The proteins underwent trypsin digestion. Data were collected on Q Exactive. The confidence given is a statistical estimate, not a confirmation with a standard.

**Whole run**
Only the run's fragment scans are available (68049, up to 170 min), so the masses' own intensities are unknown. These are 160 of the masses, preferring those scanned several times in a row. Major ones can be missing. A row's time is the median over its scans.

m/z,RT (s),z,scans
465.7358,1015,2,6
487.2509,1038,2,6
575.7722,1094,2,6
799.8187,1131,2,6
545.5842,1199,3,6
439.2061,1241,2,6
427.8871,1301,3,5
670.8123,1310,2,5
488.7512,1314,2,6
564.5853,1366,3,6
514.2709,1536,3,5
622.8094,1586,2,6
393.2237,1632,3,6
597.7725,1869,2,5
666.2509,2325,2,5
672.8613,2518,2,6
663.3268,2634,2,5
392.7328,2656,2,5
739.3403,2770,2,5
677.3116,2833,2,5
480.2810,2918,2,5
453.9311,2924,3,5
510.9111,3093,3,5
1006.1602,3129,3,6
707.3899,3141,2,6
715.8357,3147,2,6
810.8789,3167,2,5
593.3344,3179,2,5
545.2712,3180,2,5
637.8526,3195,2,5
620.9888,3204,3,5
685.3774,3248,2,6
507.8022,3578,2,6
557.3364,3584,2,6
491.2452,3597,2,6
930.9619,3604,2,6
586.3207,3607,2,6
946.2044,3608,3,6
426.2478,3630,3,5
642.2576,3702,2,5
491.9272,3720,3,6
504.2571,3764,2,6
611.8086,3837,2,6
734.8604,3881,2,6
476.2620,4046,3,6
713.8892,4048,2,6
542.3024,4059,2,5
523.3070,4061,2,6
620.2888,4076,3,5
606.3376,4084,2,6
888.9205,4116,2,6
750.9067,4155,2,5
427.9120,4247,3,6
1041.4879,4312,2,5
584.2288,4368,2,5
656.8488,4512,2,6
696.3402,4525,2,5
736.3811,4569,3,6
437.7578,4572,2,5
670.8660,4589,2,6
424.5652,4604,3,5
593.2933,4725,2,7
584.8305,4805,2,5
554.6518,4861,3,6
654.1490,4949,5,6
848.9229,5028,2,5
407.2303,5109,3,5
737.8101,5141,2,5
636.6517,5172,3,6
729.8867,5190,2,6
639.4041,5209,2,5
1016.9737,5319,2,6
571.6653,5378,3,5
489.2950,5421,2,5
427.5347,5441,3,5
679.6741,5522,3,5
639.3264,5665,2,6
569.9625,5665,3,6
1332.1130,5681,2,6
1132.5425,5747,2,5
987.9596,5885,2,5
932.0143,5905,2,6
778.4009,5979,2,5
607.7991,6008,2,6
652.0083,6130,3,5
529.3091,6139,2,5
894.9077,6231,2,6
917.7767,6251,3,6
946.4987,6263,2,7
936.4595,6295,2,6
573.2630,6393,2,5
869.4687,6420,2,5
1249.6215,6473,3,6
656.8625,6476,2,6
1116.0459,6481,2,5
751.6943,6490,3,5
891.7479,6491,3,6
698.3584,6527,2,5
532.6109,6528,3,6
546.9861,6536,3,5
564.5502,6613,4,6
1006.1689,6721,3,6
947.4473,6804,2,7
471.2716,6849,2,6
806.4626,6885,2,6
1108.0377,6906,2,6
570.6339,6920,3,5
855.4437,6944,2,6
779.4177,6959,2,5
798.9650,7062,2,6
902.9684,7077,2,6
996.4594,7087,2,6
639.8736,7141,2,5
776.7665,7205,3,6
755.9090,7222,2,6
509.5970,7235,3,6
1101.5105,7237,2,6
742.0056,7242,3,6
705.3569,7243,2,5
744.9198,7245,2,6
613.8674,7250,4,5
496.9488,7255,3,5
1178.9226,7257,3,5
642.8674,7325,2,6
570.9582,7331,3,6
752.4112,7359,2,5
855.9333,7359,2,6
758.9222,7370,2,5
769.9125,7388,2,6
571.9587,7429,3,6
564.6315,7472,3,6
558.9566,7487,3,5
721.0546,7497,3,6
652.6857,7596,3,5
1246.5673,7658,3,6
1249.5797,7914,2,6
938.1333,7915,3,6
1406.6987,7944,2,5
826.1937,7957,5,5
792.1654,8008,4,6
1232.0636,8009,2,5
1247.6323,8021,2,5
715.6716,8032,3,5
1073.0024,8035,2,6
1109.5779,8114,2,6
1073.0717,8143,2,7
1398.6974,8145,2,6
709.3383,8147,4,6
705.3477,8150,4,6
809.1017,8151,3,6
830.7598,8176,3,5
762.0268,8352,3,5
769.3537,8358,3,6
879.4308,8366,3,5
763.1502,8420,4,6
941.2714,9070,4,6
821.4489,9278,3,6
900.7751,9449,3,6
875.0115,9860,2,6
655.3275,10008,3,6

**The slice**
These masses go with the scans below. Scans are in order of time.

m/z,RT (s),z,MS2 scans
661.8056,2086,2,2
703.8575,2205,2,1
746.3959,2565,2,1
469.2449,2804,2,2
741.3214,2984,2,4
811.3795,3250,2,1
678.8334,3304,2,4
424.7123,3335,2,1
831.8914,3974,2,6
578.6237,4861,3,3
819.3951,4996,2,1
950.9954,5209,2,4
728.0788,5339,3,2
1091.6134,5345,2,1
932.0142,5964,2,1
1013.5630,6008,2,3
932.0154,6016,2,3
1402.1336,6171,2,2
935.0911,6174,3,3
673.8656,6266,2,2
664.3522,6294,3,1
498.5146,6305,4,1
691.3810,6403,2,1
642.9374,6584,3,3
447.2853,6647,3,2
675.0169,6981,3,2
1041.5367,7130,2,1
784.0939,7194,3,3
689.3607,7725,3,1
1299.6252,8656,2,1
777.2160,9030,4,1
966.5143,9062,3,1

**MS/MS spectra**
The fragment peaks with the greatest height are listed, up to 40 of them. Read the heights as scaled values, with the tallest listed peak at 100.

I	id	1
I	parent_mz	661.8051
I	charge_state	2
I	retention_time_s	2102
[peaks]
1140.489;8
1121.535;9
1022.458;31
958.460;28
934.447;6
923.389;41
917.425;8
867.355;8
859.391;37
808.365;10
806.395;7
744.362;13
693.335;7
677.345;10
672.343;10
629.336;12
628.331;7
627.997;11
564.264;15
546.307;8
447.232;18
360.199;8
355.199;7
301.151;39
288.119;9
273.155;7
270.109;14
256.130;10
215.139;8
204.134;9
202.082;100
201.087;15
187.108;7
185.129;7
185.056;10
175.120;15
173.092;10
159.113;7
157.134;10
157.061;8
Possible sequences:
1) SNVVDDM[Oxidation]VASNR (99%)
Ion assignments: 175.120 -> y1; 185.056 -> b2-NH3; 202.082 -> b2; 273.155 -> a3; 301.151 -> b3; 447.232 -> y4; 629.336 -> y6-CH4SO; 693.335 -> y6; 744.362 -> y7-CH4SO; 808.365 -> y7; 859.391 -> y8-CH4SO; 923.389 -> y8; 958.460 -> y9-CH4SO; 1022.458 -> y9; 1121.535 -> y10

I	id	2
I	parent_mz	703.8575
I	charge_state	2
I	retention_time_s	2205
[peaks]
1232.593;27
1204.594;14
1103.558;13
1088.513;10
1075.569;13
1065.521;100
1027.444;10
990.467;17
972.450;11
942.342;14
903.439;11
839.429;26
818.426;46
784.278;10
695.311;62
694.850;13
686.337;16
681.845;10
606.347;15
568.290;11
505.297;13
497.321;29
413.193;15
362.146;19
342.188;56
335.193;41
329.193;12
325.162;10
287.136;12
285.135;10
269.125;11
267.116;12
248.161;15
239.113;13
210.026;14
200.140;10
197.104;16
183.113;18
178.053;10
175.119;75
Possible sequences:
1) GAGRPEATYSLER (50%)
2) GAGRPEATYSIER (50%)
These differ only by I and L, which have the same mass.
Ion assignments for the leading candidate: 175.119 -> y1; 287.136 -> y2-NH3; 325.162 -> b4-NH3; 342.188 -> b4; 568.290 -> b6; 694.850 -> parent-H2O^2; 839.429 -> y7; 903.439 -> b9; 972.450 -> b10-H2O; 990.467 -> b10; 1065.521 -> y9; 1103.558 -> b11; 1204.594 -> y10-NH3; 1232.593 -> b12

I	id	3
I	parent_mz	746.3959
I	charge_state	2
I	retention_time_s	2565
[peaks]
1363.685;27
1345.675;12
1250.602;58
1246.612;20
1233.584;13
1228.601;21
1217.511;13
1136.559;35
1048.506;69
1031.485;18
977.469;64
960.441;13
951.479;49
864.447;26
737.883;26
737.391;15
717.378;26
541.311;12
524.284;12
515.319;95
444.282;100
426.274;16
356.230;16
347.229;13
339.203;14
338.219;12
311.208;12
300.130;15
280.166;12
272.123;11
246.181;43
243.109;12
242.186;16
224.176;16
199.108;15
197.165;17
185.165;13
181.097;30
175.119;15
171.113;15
Possible sequences:
1) KLNGQSFSDAPTVK (99%)
Ion assignments: 171.113 -> int(PT-CO); 181.097 -> int(PT-H2O); 199.108 -> int(PT); 224.176 -> b2-H2O; 242.186 -> b2; 246.181 -> y2; 300.130 -> int(NGQ); 338.219 -> b3-H2O; 339.203 -> b3-NH3; 347.229 -> y3; 356.230 -> b3; 426.274 -> y4-H2O; 444.282 -> y4; 515.319 -> y5; 524.284 -> b5-NH3; 541.311 -> b5; 717.378 -> y7; 737.391 -> parent-H2O^2; 737.883 -> parent-NH3^2; 864.447 -> y8; 951.479 -> y9; 960.441 -> b9-NH3; 977.469 -> b9; 1031.485 -> b10-NH3; 1048.506 -> b10; 1136.559 -> y11; 1228.601 -> b12-H2O; 1233.584 -> y12-NH3; 1246.612 -> b12; 1250.602 -> y12; 1345.675 -> b13; 1363.685 -> y13

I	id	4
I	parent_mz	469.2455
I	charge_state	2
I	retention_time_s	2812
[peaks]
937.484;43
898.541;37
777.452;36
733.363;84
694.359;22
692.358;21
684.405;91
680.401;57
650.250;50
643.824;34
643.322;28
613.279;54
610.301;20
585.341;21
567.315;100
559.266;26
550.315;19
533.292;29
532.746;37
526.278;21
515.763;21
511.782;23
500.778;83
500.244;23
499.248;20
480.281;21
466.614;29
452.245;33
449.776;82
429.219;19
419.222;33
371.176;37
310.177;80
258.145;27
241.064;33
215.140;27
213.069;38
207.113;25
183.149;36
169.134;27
Possible sequences:
1) C[Carbamidomethyl]PISGIYK (99%)
Ion assignments: 258.145 -> int(ISG); 310.177 -> y2; 371.176 -> b3; 480.281 -> y4; 567.315 -> y5; 610.301 -> b6-H2O; 680.401 -> y6; 777.452 -> y7; 937.484 -> parent

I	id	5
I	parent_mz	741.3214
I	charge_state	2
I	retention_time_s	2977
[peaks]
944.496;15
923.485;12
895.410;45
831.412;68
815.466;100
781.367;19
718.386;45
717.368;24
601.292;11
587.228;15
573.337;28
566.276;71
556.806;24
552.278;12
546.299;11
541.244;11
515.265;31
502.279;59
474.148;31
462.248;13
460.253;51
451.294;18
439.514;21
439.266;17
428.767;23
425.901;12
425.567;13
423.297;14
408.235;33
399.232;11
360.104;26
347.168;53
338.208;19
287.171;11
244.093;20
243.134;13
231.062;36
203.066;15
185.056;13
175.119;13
Possible sequences:
1) DDENINSQPFM[Oxidation]R (99%)
Ion assignments: 175.119 -> y1; 203.066 -> a2; 231.062 -> b2; 360.104 -> b3; 474.148 -> b4; 502.279 -> y4-CH4SO; 566.276 -> y4; 587.228 -> b5; 717.368 -> y6-CH4SO; 781.367 -> y6; 831.412 -> y7-CH4SO; 895.410 -> y7; 944.496 -> y8-CH4SO

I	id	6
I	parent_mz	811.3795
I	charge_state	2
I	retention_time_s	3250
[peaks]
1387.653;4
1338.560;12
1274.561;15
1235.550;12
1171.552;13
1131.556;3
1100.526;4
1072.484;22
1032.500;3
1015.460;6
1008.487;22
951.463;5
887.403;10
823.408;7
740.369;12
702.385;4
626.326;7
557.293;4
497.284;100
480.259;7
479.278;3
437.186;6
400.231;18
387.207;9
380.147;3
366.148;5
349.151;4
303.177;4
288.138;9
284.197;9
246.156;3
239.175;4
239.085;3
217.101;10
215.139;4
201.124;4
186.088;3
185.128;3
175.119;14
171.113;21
Possible sequences:
1) VALCYGQM[Oxidation]NEPPGAR (99%)
Ion assignments: 171.113 -> b2; 175.119 -> y1; 185.128 -> int(AL); 186.088 -> int(GQ); 217.101 -> int(LC); 246.156 -> y2; 284.197 -> b3; 288.138 -> int(ALC); 303.177 -> y3; 349.151 -> int(YGQ); 387.207 -> b4; 400.231 -> y4; 437.186 -> int(LCYG); 480.259 -> y5-NH3; 497.284 -> y5; 626.326 -> y6; 740.369 -> y7; 823.408 -> y8-CH4SO; 887.403 -> y8; 951.463 -> y9-CH4SO; 1008.487 -> y10-CH4SO; 1015.460 -> y9; 1072.484 -> y10; 1171.552 -> y11-CH4SO; 1235.550 -> y11; 1274.561 -> y12-CH4SO; 1338.560 -> y12

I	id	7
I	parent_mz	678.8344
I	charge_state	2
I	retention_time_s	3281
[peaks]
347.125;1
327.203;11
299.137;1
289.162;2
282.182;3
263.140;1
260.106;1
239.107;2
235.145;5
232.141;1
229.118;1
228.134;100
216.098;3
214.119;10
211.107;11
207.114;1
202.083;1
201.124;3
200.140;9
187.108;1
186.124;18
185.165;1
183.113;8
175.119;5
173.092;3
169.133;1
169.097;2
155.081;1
Possible sequences: none found

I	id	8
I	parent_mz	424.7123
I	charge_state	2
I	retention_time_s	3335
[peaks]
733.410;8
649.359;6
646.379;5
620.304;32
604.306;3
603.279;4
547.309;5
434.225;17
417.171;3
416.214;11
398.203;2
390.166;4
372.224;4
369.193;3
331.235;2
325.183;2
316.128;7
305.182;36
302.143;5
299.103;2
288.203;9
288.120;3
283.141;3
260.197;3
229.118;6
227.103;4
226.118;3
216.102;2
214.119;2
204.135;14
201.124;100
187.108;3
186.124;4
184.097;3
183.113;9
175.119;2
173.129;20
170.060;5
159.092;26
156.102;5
Possible sequences: no confident match

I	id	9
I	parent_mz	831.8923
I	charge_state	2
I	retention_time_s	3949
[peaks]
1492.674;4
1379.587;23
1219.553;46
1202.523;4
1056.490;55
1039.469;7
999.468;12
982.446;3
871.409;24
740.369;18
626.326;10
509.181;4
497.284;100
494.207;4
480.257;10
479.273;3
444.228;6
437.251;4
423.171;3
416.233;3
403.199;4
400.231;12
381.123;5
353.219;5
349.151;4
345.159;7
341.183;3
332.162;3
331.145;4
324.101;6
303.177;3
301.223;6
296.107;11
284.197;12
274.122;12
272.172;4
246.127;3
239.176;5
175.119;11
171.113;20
Relative to scan 6, the neutral mass is about 41.03 Da heavier. The peaks in common include that scan's b2, b3, y1, y3, y4, y5, y6 and y7. Shifted by that mass: scan 6's y9 to 1056.490 (y10 here), y12 to 1379.587.
Possible sequences:
1) VALC[Carbamidomethyl]YGQMNEPPGAR (99%)
Ion assignments: 171.113 -> b2; 175.119 -> y1; 246.127 -> int(LC[Carbamidomethyl]-CO); 274.122 -> int(LC[Carbamidomethyl]); 284.197 -> b3; 296.107 -> int(C[Carbamidomethyl]Y-CO); 303.177 -> y3; 324.101 -> int(C[Carbamidomethyl]Y); 345.159 -> int(ALC[Carbamidomethyl]); 349.151 -> int(YGQ); 381.123 -> int(C[Carbamidomethyl]YG); 400.231 -> y4; 416.233 -> a4; 444.228 -> b4; 480.257 -> y5-NH3; 494.207 -> int(LC[Carbamidomethyl]YG); 497.284 -> y5; 509.181 -> int(C[Carbamidomethyl]YGQ); 626.326 -> y6; 740.369 -> y7; 871.409 -> y8; 982.446 -> y9-NH3; 999.468 -> y9; 1039.469 -> y10-NH3; 1056.490 -> y10; 1202.523 -> y11-NH3; 1219.553 -> y11; 1379.587 -> y12; 1492.674 -> y13

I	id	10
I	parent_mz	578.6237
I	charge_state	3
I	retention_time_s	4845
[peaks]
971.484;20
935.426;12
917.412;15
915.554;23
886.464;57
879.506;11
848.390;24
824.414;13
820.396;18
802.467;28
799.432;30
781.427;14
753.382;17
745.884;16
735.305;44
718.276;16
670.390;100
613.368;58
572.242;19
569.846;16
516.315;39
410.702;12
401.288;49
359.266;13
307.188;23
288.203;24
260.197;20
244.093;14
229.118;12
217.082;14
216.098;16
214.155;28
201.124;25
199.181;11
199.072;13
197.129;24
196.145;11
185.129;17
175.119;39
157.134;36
Possible sequences:
1) NEGRDYLSQ[Deamidated]GPDILR (99%)
Ion assignments: 175.119 -> y1; 199.072 -> int(SQ[Deamidated]-H2O); 201.124 -> int(LS); 216.098 -> a2; 217.082 -> int(SQ[Deamidated]); 229.118 -> int(DI); 244.093 -> b2; 288.203 -> y2; 307.188 -> y5^2; 401.288 -> y3; 516.315 -> y4; 572.242 -> b5; 613.368 -> y5; 670.390 -> y6; 718.276 -> b6-NH3; 735.305 -> b6; 745.884 -> y13^2; 781.427 -> y7-H2O; 799.432 -> y7; 820.396 -> a7; 848.390 -> b7; 886.464 -> y8; 917.412 -> b8-H2O; 935.426 -> b8

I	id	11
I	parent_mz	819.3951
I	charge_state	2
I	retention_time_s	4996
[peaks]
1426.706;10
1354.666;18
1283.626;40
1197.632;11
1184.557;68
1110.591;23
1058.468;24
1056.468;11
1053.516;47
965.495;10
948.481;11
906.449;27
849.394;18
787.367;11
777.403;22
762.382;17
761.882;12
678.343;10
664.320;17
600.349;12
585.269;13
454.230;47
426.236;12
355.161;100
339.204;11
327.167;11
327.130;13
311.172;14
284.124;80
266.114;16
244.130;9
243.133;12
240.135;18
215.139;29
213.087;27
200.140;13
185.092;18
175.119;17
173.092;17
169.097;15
Possible sequences:
1) DPAAVMFEINSC[Carbamidomethyl]RK (99%)
Ion assignments: 169.097 -> int(PA); 185.092 -> a2; 213.087 -> b2; 215.139 -> int(EI-CO); 240.135 -> int(PAA); 243.133 -> int(EI); 266.114 -> b3-H2O; 284.124 -> b3; 327.167 -> a4; 339.204 -> int(PAAV); 355.161 -> b4; 426.236 -> a5; 454.230 -> b5; 585.269 -> b6; 664.320 -> y5; 761.882 -> y13^2; 762.382 -> y13^2 isotope; 777.403 -> y6; 906.449 -> y7; 1053.516 -> y8; 1184.557 -> y9; 1283.626 -> y10; 1354.666 -> y11

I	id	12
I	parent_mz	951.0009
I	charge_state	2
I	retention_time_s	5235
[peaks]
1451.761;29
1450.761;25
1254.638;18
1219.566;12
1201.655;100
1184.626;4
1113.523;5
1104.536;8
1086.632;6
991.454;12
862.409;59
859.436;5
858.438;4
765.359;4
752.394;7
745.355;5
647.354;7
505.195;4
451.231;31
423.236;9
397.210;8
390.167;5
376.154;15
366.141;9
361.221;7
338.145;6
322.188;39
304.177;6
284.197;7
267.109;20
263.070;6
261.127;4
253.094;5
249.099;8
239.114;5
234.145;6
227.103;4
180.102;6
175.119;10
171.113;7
Possible sequences:
1) PRAILMDLEPGTMDSVR (90%)
Ion assignments: 175.119 -> y1; 361.221 -> y3; 397.210 -> int(LEPG); 765.359 -> y7; 862.409 -> y8; 991.454 -> y9; 1104.536 -> y10; 1219.566 -> y11

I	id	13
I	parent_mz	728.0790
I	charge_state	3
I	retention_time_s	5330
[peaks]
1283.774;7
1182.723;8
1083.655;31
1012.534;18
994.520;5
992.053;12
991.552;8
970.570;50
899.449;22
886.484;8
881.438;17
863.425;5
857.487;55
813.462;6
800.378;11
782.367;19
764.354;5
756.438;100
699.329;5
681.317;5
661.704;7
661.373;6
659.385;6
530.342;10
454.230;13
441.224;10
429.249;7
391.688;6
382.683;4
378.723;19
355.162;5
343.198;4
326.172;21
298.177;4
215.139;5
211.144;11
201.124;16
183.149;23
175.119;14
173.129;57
Possible sequences: unidentified

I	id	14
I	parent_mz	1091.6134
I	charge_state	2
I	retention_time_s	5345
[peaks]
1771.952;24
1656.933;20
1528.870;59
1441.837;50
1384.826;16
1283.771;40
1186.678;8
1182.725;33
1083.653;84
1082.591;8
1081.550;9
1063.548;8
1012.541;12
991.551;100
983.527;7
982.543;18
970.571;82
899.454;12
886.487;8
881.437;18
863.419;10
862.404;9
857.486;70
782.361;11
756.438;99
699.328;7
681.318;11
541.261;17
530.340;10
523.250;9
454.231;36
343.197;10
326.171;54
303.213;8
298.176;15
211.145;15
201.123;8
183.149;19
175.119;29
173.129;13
Possible sequences: unknown

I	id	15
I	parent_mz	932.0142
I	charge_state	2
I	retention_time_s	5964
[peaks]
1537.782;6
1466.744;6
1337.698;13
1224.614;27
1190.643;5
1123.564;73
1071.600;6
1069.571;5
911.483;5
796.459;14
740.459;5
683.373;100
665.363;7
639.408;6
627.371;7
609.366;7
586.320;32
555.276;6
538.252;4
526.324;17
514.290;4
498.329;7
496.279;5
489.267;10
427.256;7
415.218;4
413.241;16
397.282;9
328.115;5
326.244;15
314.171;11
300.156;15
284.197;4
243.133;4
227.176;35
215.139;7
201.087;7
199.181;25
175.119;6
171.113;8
Possible sequences:
1) LLVAETLVC[Carbamidomethyl]VFEALTGK (85%)
Ion assignments: 199.181 -> a2; 227.176 -> b2; 284.197 -> int(LVA); 300.156 -> int(VAE); 314.171 -> int(EAL); 326.244 -> b3; 397.282 -> b4; 413.241 -> int(LVAE); 415.218 -> int(AETL); 498.329 -> a5; 526.324 -> b5; 609.366 -> b6-H2O; 627.371 -> b6; 740.459 -> b7; 1123.564 -> y10; 1337.698 -> y12; 1466.744 -> y13; 1537.782 -> y14

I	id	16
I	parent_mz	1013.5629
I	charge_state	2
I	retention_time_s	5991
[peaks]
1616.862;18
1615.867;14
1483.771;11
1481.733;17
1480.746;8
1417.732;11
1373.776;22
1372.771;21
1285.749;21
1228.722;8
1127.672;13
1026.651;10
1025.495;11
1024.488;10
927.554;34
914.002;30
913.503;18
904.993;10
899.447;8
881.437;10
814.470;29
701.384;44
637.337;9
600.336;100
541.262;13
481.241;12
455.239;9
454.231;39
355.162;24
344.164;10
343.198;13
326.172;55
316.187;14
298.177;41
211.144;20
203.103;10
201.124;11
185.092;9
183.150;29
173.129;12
Possible sequences: no peptide assigned

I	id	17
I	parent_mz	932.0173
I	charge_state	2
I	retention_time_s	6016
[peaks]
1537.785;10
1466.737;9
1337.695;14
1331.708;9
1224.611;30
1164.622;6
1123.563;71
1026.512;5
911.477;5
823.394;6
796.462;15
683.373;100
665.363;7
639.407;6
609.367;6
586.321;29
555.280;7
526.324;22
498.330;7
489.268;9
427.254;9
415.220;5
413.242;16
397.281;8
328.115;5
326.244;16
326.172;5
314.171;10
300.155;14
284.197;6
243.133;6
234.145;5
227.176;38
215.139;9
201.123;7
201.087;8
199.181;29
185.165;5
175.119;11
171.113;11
The same precursor as scan 15. Recurring here: that scan's b2, b3, b4, b5, y10, y12, y13 and y14.
Possible sequences:
1) LLVAETLVC[Carbamidomethyl]VFEALTGK (75%)
Ion assignments: 199.181 -> a2; 227.176 -> b2; 284.197 -> int(LVA); 300.155 -> int(VAE); 314.171 -> int(EAL); 326.244 -> b3; 397.281 -> b4; 415.220 -> int(AETL); 498.330 -> a5; 526.324 -> b5; 609.367 -> b6-H2O; 1123.563 -> y10; 1337.695 -> y12; 1466.737 -> y13; 1537.785 -> y14

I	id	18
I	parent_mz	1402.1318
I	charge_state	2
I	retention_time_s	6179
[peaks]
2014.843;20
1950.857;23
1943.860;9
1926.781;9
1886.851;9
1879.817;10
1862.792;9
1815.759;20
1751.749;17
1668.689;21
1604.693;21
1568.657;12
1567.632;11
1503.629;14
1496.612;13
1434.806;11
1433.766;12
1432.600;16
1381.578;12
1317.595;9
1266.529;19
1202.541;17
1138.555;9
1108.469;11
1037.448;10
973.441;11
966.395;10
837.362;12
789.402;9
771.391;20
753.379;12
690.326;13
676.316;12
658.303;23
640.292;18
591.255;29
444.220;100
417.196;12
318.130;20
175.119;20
Possible sequences:
1) TTDVTGTIAQFTSDDGSTAEMVMPGDR (90%)
Ion assignments: 175.119 -> y1; 318.130 -> b3; 417.196 -> b4; 444.220 -> y4; 658.303 -> b7-H2O; 676.316 -> b7; 771.391 -> b8-H2O; 789.402 -> b8; 1567.632 -> y15; 1668.689 -> y16; 1815.759 -> y17; 1926.781 -> y18-NH3; 2014.843 -> y19

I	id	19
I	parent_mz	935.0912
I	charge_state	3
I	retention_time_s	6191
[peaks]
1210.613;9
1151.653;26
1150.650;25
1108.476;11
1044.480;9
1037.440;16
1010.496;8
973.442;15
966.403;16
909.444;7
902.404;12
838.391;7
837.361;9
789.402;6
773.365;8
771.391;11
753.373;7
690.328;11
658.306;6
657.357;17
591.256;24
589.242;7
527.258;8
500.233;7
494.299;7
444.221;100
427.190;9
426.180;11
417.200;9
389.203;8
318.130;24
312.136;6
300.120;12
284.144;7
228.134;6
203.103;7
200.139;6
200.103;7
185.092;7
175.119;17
Same neutral mass as scan 18, in a different charge state and at about the same time. The peaks in common include that scan's b3, b4, b8, y1 and y4.
Possible sequences:
1) TTDVTGTIAQFTSDDGSTAEMVMPGDR (60%)
Ion assignments: 175.119 -> y1; 185.092 -> b2-H2O; 200.103 -> int(AQ); 203.103 -> b2; 300.120 -> b3-H2O; 318.130 -> b3; 389.203 -> a4; 417.200 -> b4; 427.190 -> y4-NH3; 444.221 -> y4; 500.233 -> b5-H2O; 658.306 -> b7-H2O; 771.391 -> b8-H2O; 789.402 -> b8

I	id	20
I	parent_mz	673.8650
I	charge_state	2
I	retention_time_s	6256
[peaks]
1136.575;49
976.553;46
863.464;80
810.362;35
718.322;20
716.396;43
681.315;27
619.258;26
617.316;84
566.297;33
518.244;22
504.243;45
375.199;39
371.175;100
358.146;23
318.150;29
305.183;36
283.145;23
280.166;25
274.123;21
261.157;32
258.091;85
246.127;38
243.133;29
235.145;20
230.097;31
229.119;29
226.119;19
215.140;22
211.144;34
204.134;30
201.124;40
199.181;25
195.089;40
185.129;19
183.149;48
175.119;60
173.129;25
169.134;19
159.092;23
Possible sequences:
1) LPC[Carbamidomethyl]IFVIENNK (99%)
Ion assignments: 183.149 -> a2; 211.144 -> b2; 215.140 -> int(IE-CO); 230.097 -> int(PC[Carbamidomethyl]-CO); 243.133 -> int(IE); 246.127 -> int(C[Carbamidomethyl]I-CO); 258.091 -> int(PC[Carbamidomethyl]); 261.157 -> y2; 274.123 -> int(C[Carbamidomethyl]I); 371.175 -> b3; 375.199 -> y3; 504.243 -> y4; 518.244 -> int(PC[Carbamidomethyl]IF); 617.316 -> int(PC[Carbamidomethyl]IFV); 716.396 -> y6; 863.464 -> y7; 976.553 -> y8; 1136.575 -> y9

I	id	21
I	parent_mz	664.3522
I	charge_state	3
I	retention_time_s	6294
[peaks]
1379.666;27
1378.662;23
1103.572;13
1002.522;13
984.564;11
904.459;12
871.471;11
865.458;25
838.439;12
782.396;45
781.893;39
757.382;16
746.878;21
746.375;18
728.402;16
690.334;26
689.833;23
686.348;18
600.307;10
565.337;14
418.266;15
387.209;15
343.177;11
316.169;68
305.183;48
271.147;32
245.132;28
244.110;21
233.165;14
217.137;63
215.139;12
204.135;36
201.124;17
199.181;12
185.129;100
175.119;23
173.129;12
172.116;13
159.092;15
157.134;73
Possible sequences:
1) LAMIAISGMTHHYFLTGK (99%)
Ion assignments: 157.134 -> a2; 185.129 -> b2; 201.124 -> y4-NH3^2; 204.135 -> y2; 215.139 -> int(LT); 217.137 -> int(MI-CO); 245.132 -> int(MI); 305.183 -> y3; 316.169 -> b3; 387.209 -> int(AMIA); 418.266 -> y4; 565.337 -> y5; 689.833 -> y12^2; 690.334 -> y12^2 isotope; 728.402 -> y6; 746.375 -> y13^2; 746.878 -> y13^2 isotope; 781.893 -> y14^2; 782.396 -> y14^2 isotope; 838.439 -> y15^2; 865.458 -> y7; 1002.522 -> y8; 1103.572 -> y9; 1378.662 -> y12; 1379.666 -> y12 isotope

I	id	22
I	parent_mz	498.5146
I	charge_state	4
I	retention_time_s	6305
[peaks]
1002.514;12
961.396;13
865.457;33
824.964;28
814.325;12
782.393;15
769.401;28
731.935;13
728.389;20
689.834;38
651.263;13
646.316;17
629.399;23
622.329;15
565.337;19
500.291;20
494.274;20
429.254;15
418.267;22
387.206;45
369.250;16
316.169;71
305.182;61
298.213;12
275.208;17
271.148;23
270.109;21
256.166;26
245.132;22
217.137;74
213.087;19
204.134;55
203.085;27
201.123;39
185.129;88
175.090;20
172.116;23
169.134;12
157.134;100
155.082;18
Same neutral mass as scan 21, at another charge and at about the same time. Shared peaks include that scan's b3, y2, y3, y4, y5, y7, y8 and y12^2.
Possible sequences:
1) LAMIAISGMTHHYFLTGK (99%)
Ion assignments: 157.134 -> a2; 175.090 -> int(AM-CO); 185.129 -> b2; 201.123 -> y4-NH3^2; 203.085 -> int(AM); 204.134 -> y2; 217.137 -> int(MI-CO); 245.132 -> int(MI); 298.213 -> int(IAI); 305.182 -> y3; 316.169 -> b3; 387.206 -> int(AMIA); 418.267 -> y4; 429.254 -> b4; 500.291 -> b5; 565.337 -> y5; 646.316 -> y11^2; 689.834 -> y12^2; 865.457 -> y7; 1002.514 -> y8

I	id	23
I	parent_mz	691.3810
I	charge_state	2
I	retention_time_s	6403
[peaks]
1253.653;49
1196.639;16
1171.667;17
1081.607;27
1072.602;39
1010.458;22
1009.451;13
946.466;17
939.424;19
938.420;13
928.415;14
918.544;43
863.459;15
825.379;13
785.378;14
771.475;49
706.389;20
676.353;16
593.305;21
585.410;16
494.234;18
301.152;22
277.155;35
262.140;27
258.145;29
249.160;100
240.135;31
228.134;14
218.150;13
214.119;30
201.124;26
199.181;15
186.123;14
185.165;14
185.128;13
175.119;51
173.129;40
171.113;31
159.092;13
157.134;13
Possible sequences:
1) KGDYFGELALIR (99%)
Ion assignments: 175.119 -> y1; 186.123 -> b2; 301.152 -> b3; 585.410 -> y5; 771.475 -> y7; 918.544 -> y8; 1081.607 -> y9; 1196.639 -> y10; 1253.653 -> y11

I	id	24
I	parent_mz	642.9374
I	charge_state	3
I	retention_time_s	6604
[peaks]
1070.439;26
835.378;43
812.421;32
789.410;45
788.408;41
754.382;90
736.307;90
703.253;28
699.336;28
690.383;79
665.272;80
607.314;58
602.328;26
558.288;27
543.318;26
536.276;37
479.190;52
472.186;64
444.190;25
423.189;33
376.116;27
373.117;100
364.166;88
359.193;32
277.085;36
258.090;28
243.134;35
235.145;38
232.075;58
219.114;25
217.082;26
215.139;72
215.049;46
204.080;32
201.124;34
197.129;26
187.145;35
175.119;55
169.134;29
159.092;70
Possible sequences:
1) AC[Carbamidomethyl]PC[Carbamidomethyl]DVLEM[Oxidation]VAWDGC[Carbamidomethyl]K (90%)
Ion assignments: 159.092 -> immonium W; 204.080 -> a2; 232.075 -> b2; 364.166 -> y3; 373.117 -> int(PC[Carbamidomethyl]D); 472.186 -> int(PC[Carbamidomethyl]DV); 479.190 -> y4; 665.272 -> y5; 703.253 -> b6; 736.307 -> y6; 835.378 -> y7

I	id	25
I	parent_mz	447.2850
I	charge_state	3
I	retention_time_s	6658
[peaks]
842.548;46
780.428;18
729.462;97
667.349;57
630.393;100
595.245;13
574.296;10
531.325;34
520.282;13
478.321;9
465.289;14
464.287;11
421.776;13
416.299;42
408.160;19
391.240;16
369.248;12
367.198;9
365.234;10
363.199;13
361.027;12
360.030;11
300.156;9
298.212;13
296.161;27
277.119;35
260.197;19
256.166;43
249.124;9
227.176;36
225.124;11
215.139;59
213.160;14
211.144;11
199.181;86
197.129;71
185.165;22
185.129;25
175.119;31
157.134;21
Possible sequences:
1) EIAALLVVDKLR (99%)
Ion assignments: 157.134 -> int(IA-CO); 175.119 -> y1; 185.129 -> int(IA); 185.165 -> int(LV-CO); 199.181 -> int(LL-CO); 213.160 -> int(LV); 215.139 -> a2; 225.124 -> b2-H2O; 227.176 -> int(LL); 256.166 -> int(IAA); 296.161 -> b3-H2O; 298.212 -> int(ALL); 365.234 -> y6^2; 367.198 -> b4-H2O; 369.248 -> int(IAAL); 416.299 -> y3; 421.776 -> y7^2; 478.321 -> y8^2; 531.325 -> y4; 630.393 -> y5; 729.462 -> y6; 842.548 -> y7

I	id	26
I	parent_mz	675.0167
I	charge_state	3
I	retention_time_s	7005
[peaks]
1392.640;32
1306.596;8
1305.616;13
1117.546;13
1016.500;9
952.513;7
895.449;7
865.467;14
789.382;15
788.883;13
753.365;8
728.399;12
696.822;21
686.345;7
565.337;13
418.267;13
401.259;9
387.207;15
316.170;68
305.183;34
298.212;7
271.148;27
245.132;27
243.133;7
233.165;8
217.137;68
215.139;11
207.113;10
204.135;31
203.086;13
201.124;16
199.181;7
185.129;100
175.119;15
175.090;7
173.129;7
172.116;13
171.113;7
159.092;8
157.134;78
Possible sequences:
1) LAMIAISGM[Dioxidation]THHYFLTGK (35%)
Ion assignments: 157.134 -> a2; 175.090 -> int(AM-CO); 185.129 -> b2; 201.124 -> y4-NH3^2; 203.086 -> int(AM); 204.135 -> y2; 215.139 -> int(LT); 217.137 -> int(MI-CO); 245.132 -> int(MI); 298.212 -> int(IAI); 305.183 -> y3; 316.170 -> b3; 387.207 -> int(AMIA); 418.267 -> y4; 565.337 -> y5; 696.822 -> y12-H2O^2; 728.399 -> y6; 753.365 -> y13-H2O^2; 788.883 -> y14-H2O^2; 789.382 -> y14-NH3^2; 1305.616 -> y11-H2O; 1306.596 -> y11-NH3; 1392.640 -> y12-H2O

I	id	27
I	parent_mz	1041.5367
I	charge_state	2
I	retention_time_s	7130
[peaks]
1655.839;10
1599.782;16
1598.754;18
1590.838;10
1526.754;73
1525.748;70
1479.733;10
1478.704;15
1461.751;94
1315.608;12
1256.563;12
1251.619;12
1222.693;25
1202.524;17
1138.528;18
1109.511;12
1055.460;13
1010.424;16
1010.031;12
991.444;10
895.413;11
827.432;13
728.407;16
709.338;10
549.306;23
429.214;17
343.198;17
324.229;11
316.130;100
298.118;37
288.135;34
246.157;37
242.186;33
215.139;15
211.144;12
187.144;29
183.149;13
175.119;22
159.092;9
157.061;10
Possible sequences:
1) EWIKPILFTGGFGQM[Oxidation]DAR (90%)
Ion assignments: 159.092 -> immonium W; 175.119 -> y1; 183.149 -> int(PI-CO); 211.144 -> int(PI); 242.186 -> int(IK); 246.157 -> y2; 288.135 -> a2; 298.118 -> b2-H2O; 316.130 -> b2; 324.229 -> int(PIL); 429.214 -> b3; 827.432 -> y15^2; 1055.460 -> y10; 1138.528 -> y11-CH4SO; 1202.524 -> y11; 1251.619 -> y12-CH4SO; 1315.608 -> y12; 1461.751 -> y14-CH4SO; 1525.748 -> y14; 1526.754 -> y14 isotope

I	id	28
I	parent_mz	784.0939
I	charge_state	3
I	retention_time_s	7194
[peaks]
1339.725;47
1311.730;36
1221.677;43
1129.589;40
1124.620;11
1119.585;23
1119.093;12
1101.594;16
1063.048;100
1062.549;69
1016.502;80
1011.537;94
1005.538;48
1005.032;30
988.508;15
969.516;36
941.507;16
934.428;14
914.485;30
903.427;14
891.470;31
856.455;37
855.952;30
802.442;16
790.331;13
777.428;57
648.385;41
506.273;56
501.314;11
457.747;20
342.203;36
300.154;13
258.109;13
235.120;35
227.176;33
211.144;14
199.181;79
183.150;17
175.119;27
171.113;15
Possible sequences:
1) LLDAGVAPQEIPLPHEFLVNR + a sodium ion in place of a proton (+21.982 Da) (site open) (90%)
Ion assignments: 171.113 -> int(VA); 175.119 -> y1; 183.150 -> int(IP-CO); 199.181 -> a2; 211.144 -> int(IP); 227.176 -> b2; 235.120 -> int(PH); 300.154 -> int(LDA); 342.203 -> b3; 457.747 -> y7^2; 501.314 -> y4; 506.273 -> y8^2; 648.385 -> y5; 777.428 -> y6; 855.952 -> y14^2; 856.455 -> y14^2 isotope; 891.470 -> y15^2; 914.485 -> y7; 969.516 -> y17^2; 988.508 -> a10; 1005.032 -> y18^2; 1005.538 -> y18^2 isotope; 1011.537 -> y8; 1016.502 -> b10; 1062.549 -> y19^2; 1063.048 -> y19^2 isotope; 1101.594 -> a11; 1119.093 -> y20^2; 1119.585 -> y20^2 isotope; 1124.620 -> y9; 1129.589 -> b11; 1221.677 -> y10; 1311.730 -> a13; 1339.725 -> b13

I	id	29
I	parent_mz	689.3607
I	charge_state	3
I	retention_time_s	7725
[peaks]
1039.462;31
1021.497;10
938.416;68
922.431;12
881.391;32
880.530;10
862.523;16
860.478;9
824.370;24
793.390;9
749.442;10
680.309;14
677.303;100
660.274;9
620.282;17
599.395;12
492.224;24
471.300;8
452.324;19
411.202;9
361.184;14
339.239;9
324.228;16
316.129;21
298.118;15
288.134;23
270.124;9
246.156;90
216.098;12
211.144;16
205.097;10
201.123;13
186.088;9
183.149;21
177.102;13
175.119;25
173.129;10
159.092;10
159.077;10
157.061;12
Relative to scan 27, this peptide measures about 16.00 Da lighter. Shared peaks include that scan's b2, y1 and y2. Moved by the same mass: scan 27's y10 to 1039.462.
Possible sequences:
1) EWIKPILFTGGFGQMDAR (99%)
Ion assignments: 159.077 -> int(TG); 159.092 -> immonium W; 175.119 -> y1; 177.102 -> int(GF-CO); 183.149 -> int(PI-CO); 186.088 -> int(GQ); 205.097 -> int(GF); 211.144 -> int(PI); 216.098 -> int(TGG); 246.156 -> y2; 288.134 -> a2; 298.118 -> b2-H2O; 316.129 -> b2; 324.228 -> int(PIL); 339.239 -> int(IKP); 361.184 -> y3; 411.202 -> b3-H2O; 452.324 -> int(IKPI); 471.300 -> int(PILF); 492.224 -> y4; 620.282 -> y5; 660.274 -> y6-NH3; 677.303 -> y6; 749.442 -> b6-H2O; 824.370 -> y7; 862.523 -> b7-H2O; 880.530 -> b7; 881.391 -> y8; 938.416 -> y9; 1039.462 -> y10

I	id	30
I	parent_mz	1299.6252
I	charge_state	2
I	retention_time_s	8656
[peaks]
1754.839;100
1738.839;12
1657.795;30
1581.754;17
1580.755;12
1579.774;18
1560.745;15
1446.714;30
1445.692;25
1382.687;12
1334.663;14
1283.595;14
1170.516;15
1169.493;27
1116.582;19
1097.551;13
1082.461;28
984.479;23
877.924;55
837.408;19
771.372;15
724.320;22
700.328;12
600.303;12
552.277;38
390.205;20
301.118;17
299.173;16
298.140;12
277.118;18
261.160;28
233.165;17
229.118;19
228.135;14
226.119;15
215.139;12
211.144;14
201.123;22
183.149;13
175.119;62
Possible sequences:
1) LFEYGGFPPESNYLFLGDYVDR (70%)
2) LFEYGGYPPEANYLFLGDYVDR (20%)
The fragments do not clearly separate these candidates.
Ion assignments for the leading candidate: 175.119 -> y1; 233.165 -> a2; 261.160 -> b2; 390.205 -> b3; 552.277 -> y4; 724.320 -> y6; 837.408 -> y7; 984.479 -> y8; 1097.551 -> y9

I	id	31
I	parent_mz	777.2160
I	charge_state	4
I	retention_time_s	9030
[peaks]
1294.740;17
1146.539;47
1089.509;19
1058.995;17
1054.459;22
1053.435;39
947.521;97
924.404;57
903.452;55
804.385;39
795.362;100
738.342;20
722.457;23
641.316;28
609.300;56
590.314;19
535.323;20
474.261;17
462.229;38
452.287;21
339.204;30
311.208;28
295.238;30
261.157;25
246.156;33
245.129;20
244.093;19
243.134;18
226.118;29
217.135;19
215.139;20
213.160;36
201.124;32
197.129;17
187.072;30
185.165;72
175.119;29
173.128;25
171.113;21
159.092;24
Possible sequences:
1) VIPNKLLGVLSMAAVPAGLITVPFIESINK at M+1 (55%)
Ion assignments: 185.165 -> a2; 213.160 -> b2; 226.118 -> int(PAG); 261.157 -> y2; 339.204 -> int(AAVP); 452.287 -> int(PAGLI); 474.261 -> y8^2; 535.323 -> b5-NH3; 590.314 -> y5; 947.521 -> y8

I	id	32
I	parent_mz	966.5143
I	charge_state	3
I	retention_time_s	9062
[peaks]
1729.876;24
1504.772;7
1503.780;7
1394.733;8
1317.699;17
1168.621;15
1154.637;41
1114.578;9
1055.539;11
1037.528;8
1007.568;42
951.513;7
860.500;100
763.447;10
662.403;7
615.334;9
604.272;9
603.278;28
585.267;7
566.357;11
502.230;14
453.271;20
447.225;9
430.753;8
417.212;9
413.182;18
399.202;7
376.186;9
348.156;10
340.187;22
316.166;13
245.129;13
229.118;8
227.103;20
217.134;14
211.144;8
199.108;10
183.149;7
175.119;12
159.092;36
Possible sequences:
1) ADPFATPLEILPEWYFFPTFNLLR (99%)
Ion assignments: 159.092 -> immonium W; 175.119 -> y1; 183.149 -> int(PL-CO); 199.108 -> int(TP); 211.144 -> int(PL); 217.134 -> int(PF-CO); 227.103 -> int(PE); 245.129 -> int(PF); 316.166 -> int(PFA); 340.187 -> int(PLE); 413.182 -> b4-H2O; 417.212 -> int(PFAT); 430.753 -> y7^2; 453.271 -> int(PLEI); 502.230 -> b5; 566.357 -> int(PLEIL); 585.267 -> b6-H2O; 603.278 -> b6; 662.403 -> y5; 763.447 -> y6; 860.500 -> y7; 1007.568 -> y8; 1037.528 -> b10-H2O; 1055.539 -> b10; 1154.637 -> y9; 1168.621 -> b11; 1317.699 -> y10; 1394.733 -> b13; 1503.780 -> y11; 1504.772 -> y11 isotope; 1729.876 -> y13

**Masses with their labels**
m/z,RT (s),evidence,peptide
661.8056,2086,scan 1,SNVVDDM[Oxidation]VASNR
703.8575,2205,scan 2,GAGRPEATYSLER (I or L uncertain)
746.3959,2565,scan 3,KLNGQSFSDAPTVK
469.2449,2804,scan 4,C[Carbamidomethyl]PISGIYK
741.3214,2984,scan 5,DDENINSQPFM[Oxidation]R
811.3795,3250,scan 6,VALCYGQM[Oxidation]NEPPGAR
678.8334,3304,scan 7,unlabelled
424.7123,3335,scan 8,unlabelled
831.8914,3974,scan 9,VALC[Carbamidomethyl]YGQMNEPPGAR
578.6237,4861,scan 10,NEGRDYLSQ[Deamidated]GPDILR
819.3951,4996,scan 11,DPAAVMFEINSC[Carbamidomethyl]RK
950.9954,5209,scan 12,PRAILMDLEPGTMDSVR
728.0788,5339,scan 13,unlabelled
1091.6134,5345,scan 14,unlabelled
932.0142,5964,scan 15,LLVAETLVC[Carbamidomethyl]VFEALTGK
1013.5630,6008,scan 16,unlabelled
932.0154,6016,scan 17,LLVAETLVC[Carbamidomethyl]VFEALTGK (uncertain)
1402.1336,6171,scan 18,TTDVTGTIAQFTSDDGSTAEMVMPGDR
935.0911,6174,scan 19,TTDVTGTIAQFTSDDGSTAEMVMPGDR (uncertain)
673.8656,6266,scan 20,LPC[Carbamidomethyl]IFVIENNK
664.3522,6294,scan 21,LAMIAISGMTHHYFLTGK
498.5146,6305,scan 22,LAMIAISGMTHHYFLTGK
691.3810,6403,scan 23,KGDYFGELALIR
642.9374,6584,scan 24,AC[Carbamidomethyl]PC[Carbamidomethyl]DVLEM[Oxidation]VAWDGC[Carbamidomethyl]K
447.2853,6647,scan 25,EIAALLVVDKLR
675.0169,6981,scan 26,LAMIAISGM[Dioxidation]THHYFLTGK (only a guess)
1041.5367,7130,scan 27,EWIKPILFTGGFGQM[Oxidation]DAR
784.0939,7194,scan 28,"LLDAGVAPQEIPLPHEFLVNR and a sodium ion in place of a proton (+21.982 Da), position not fixed by the fragments"
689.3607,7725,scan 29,EWIKPILFTGGFGQMDAR
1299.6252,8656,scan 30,LFEYGGFPPESNYLFLGDYVDR (uncertain)
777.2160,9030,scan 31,VIPNKLLGVLSMAAVPAGLITVPFIESINK at M+1 (uncertain)
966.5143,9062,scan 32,ADPFATPLEILPEWYFFPTFNLLR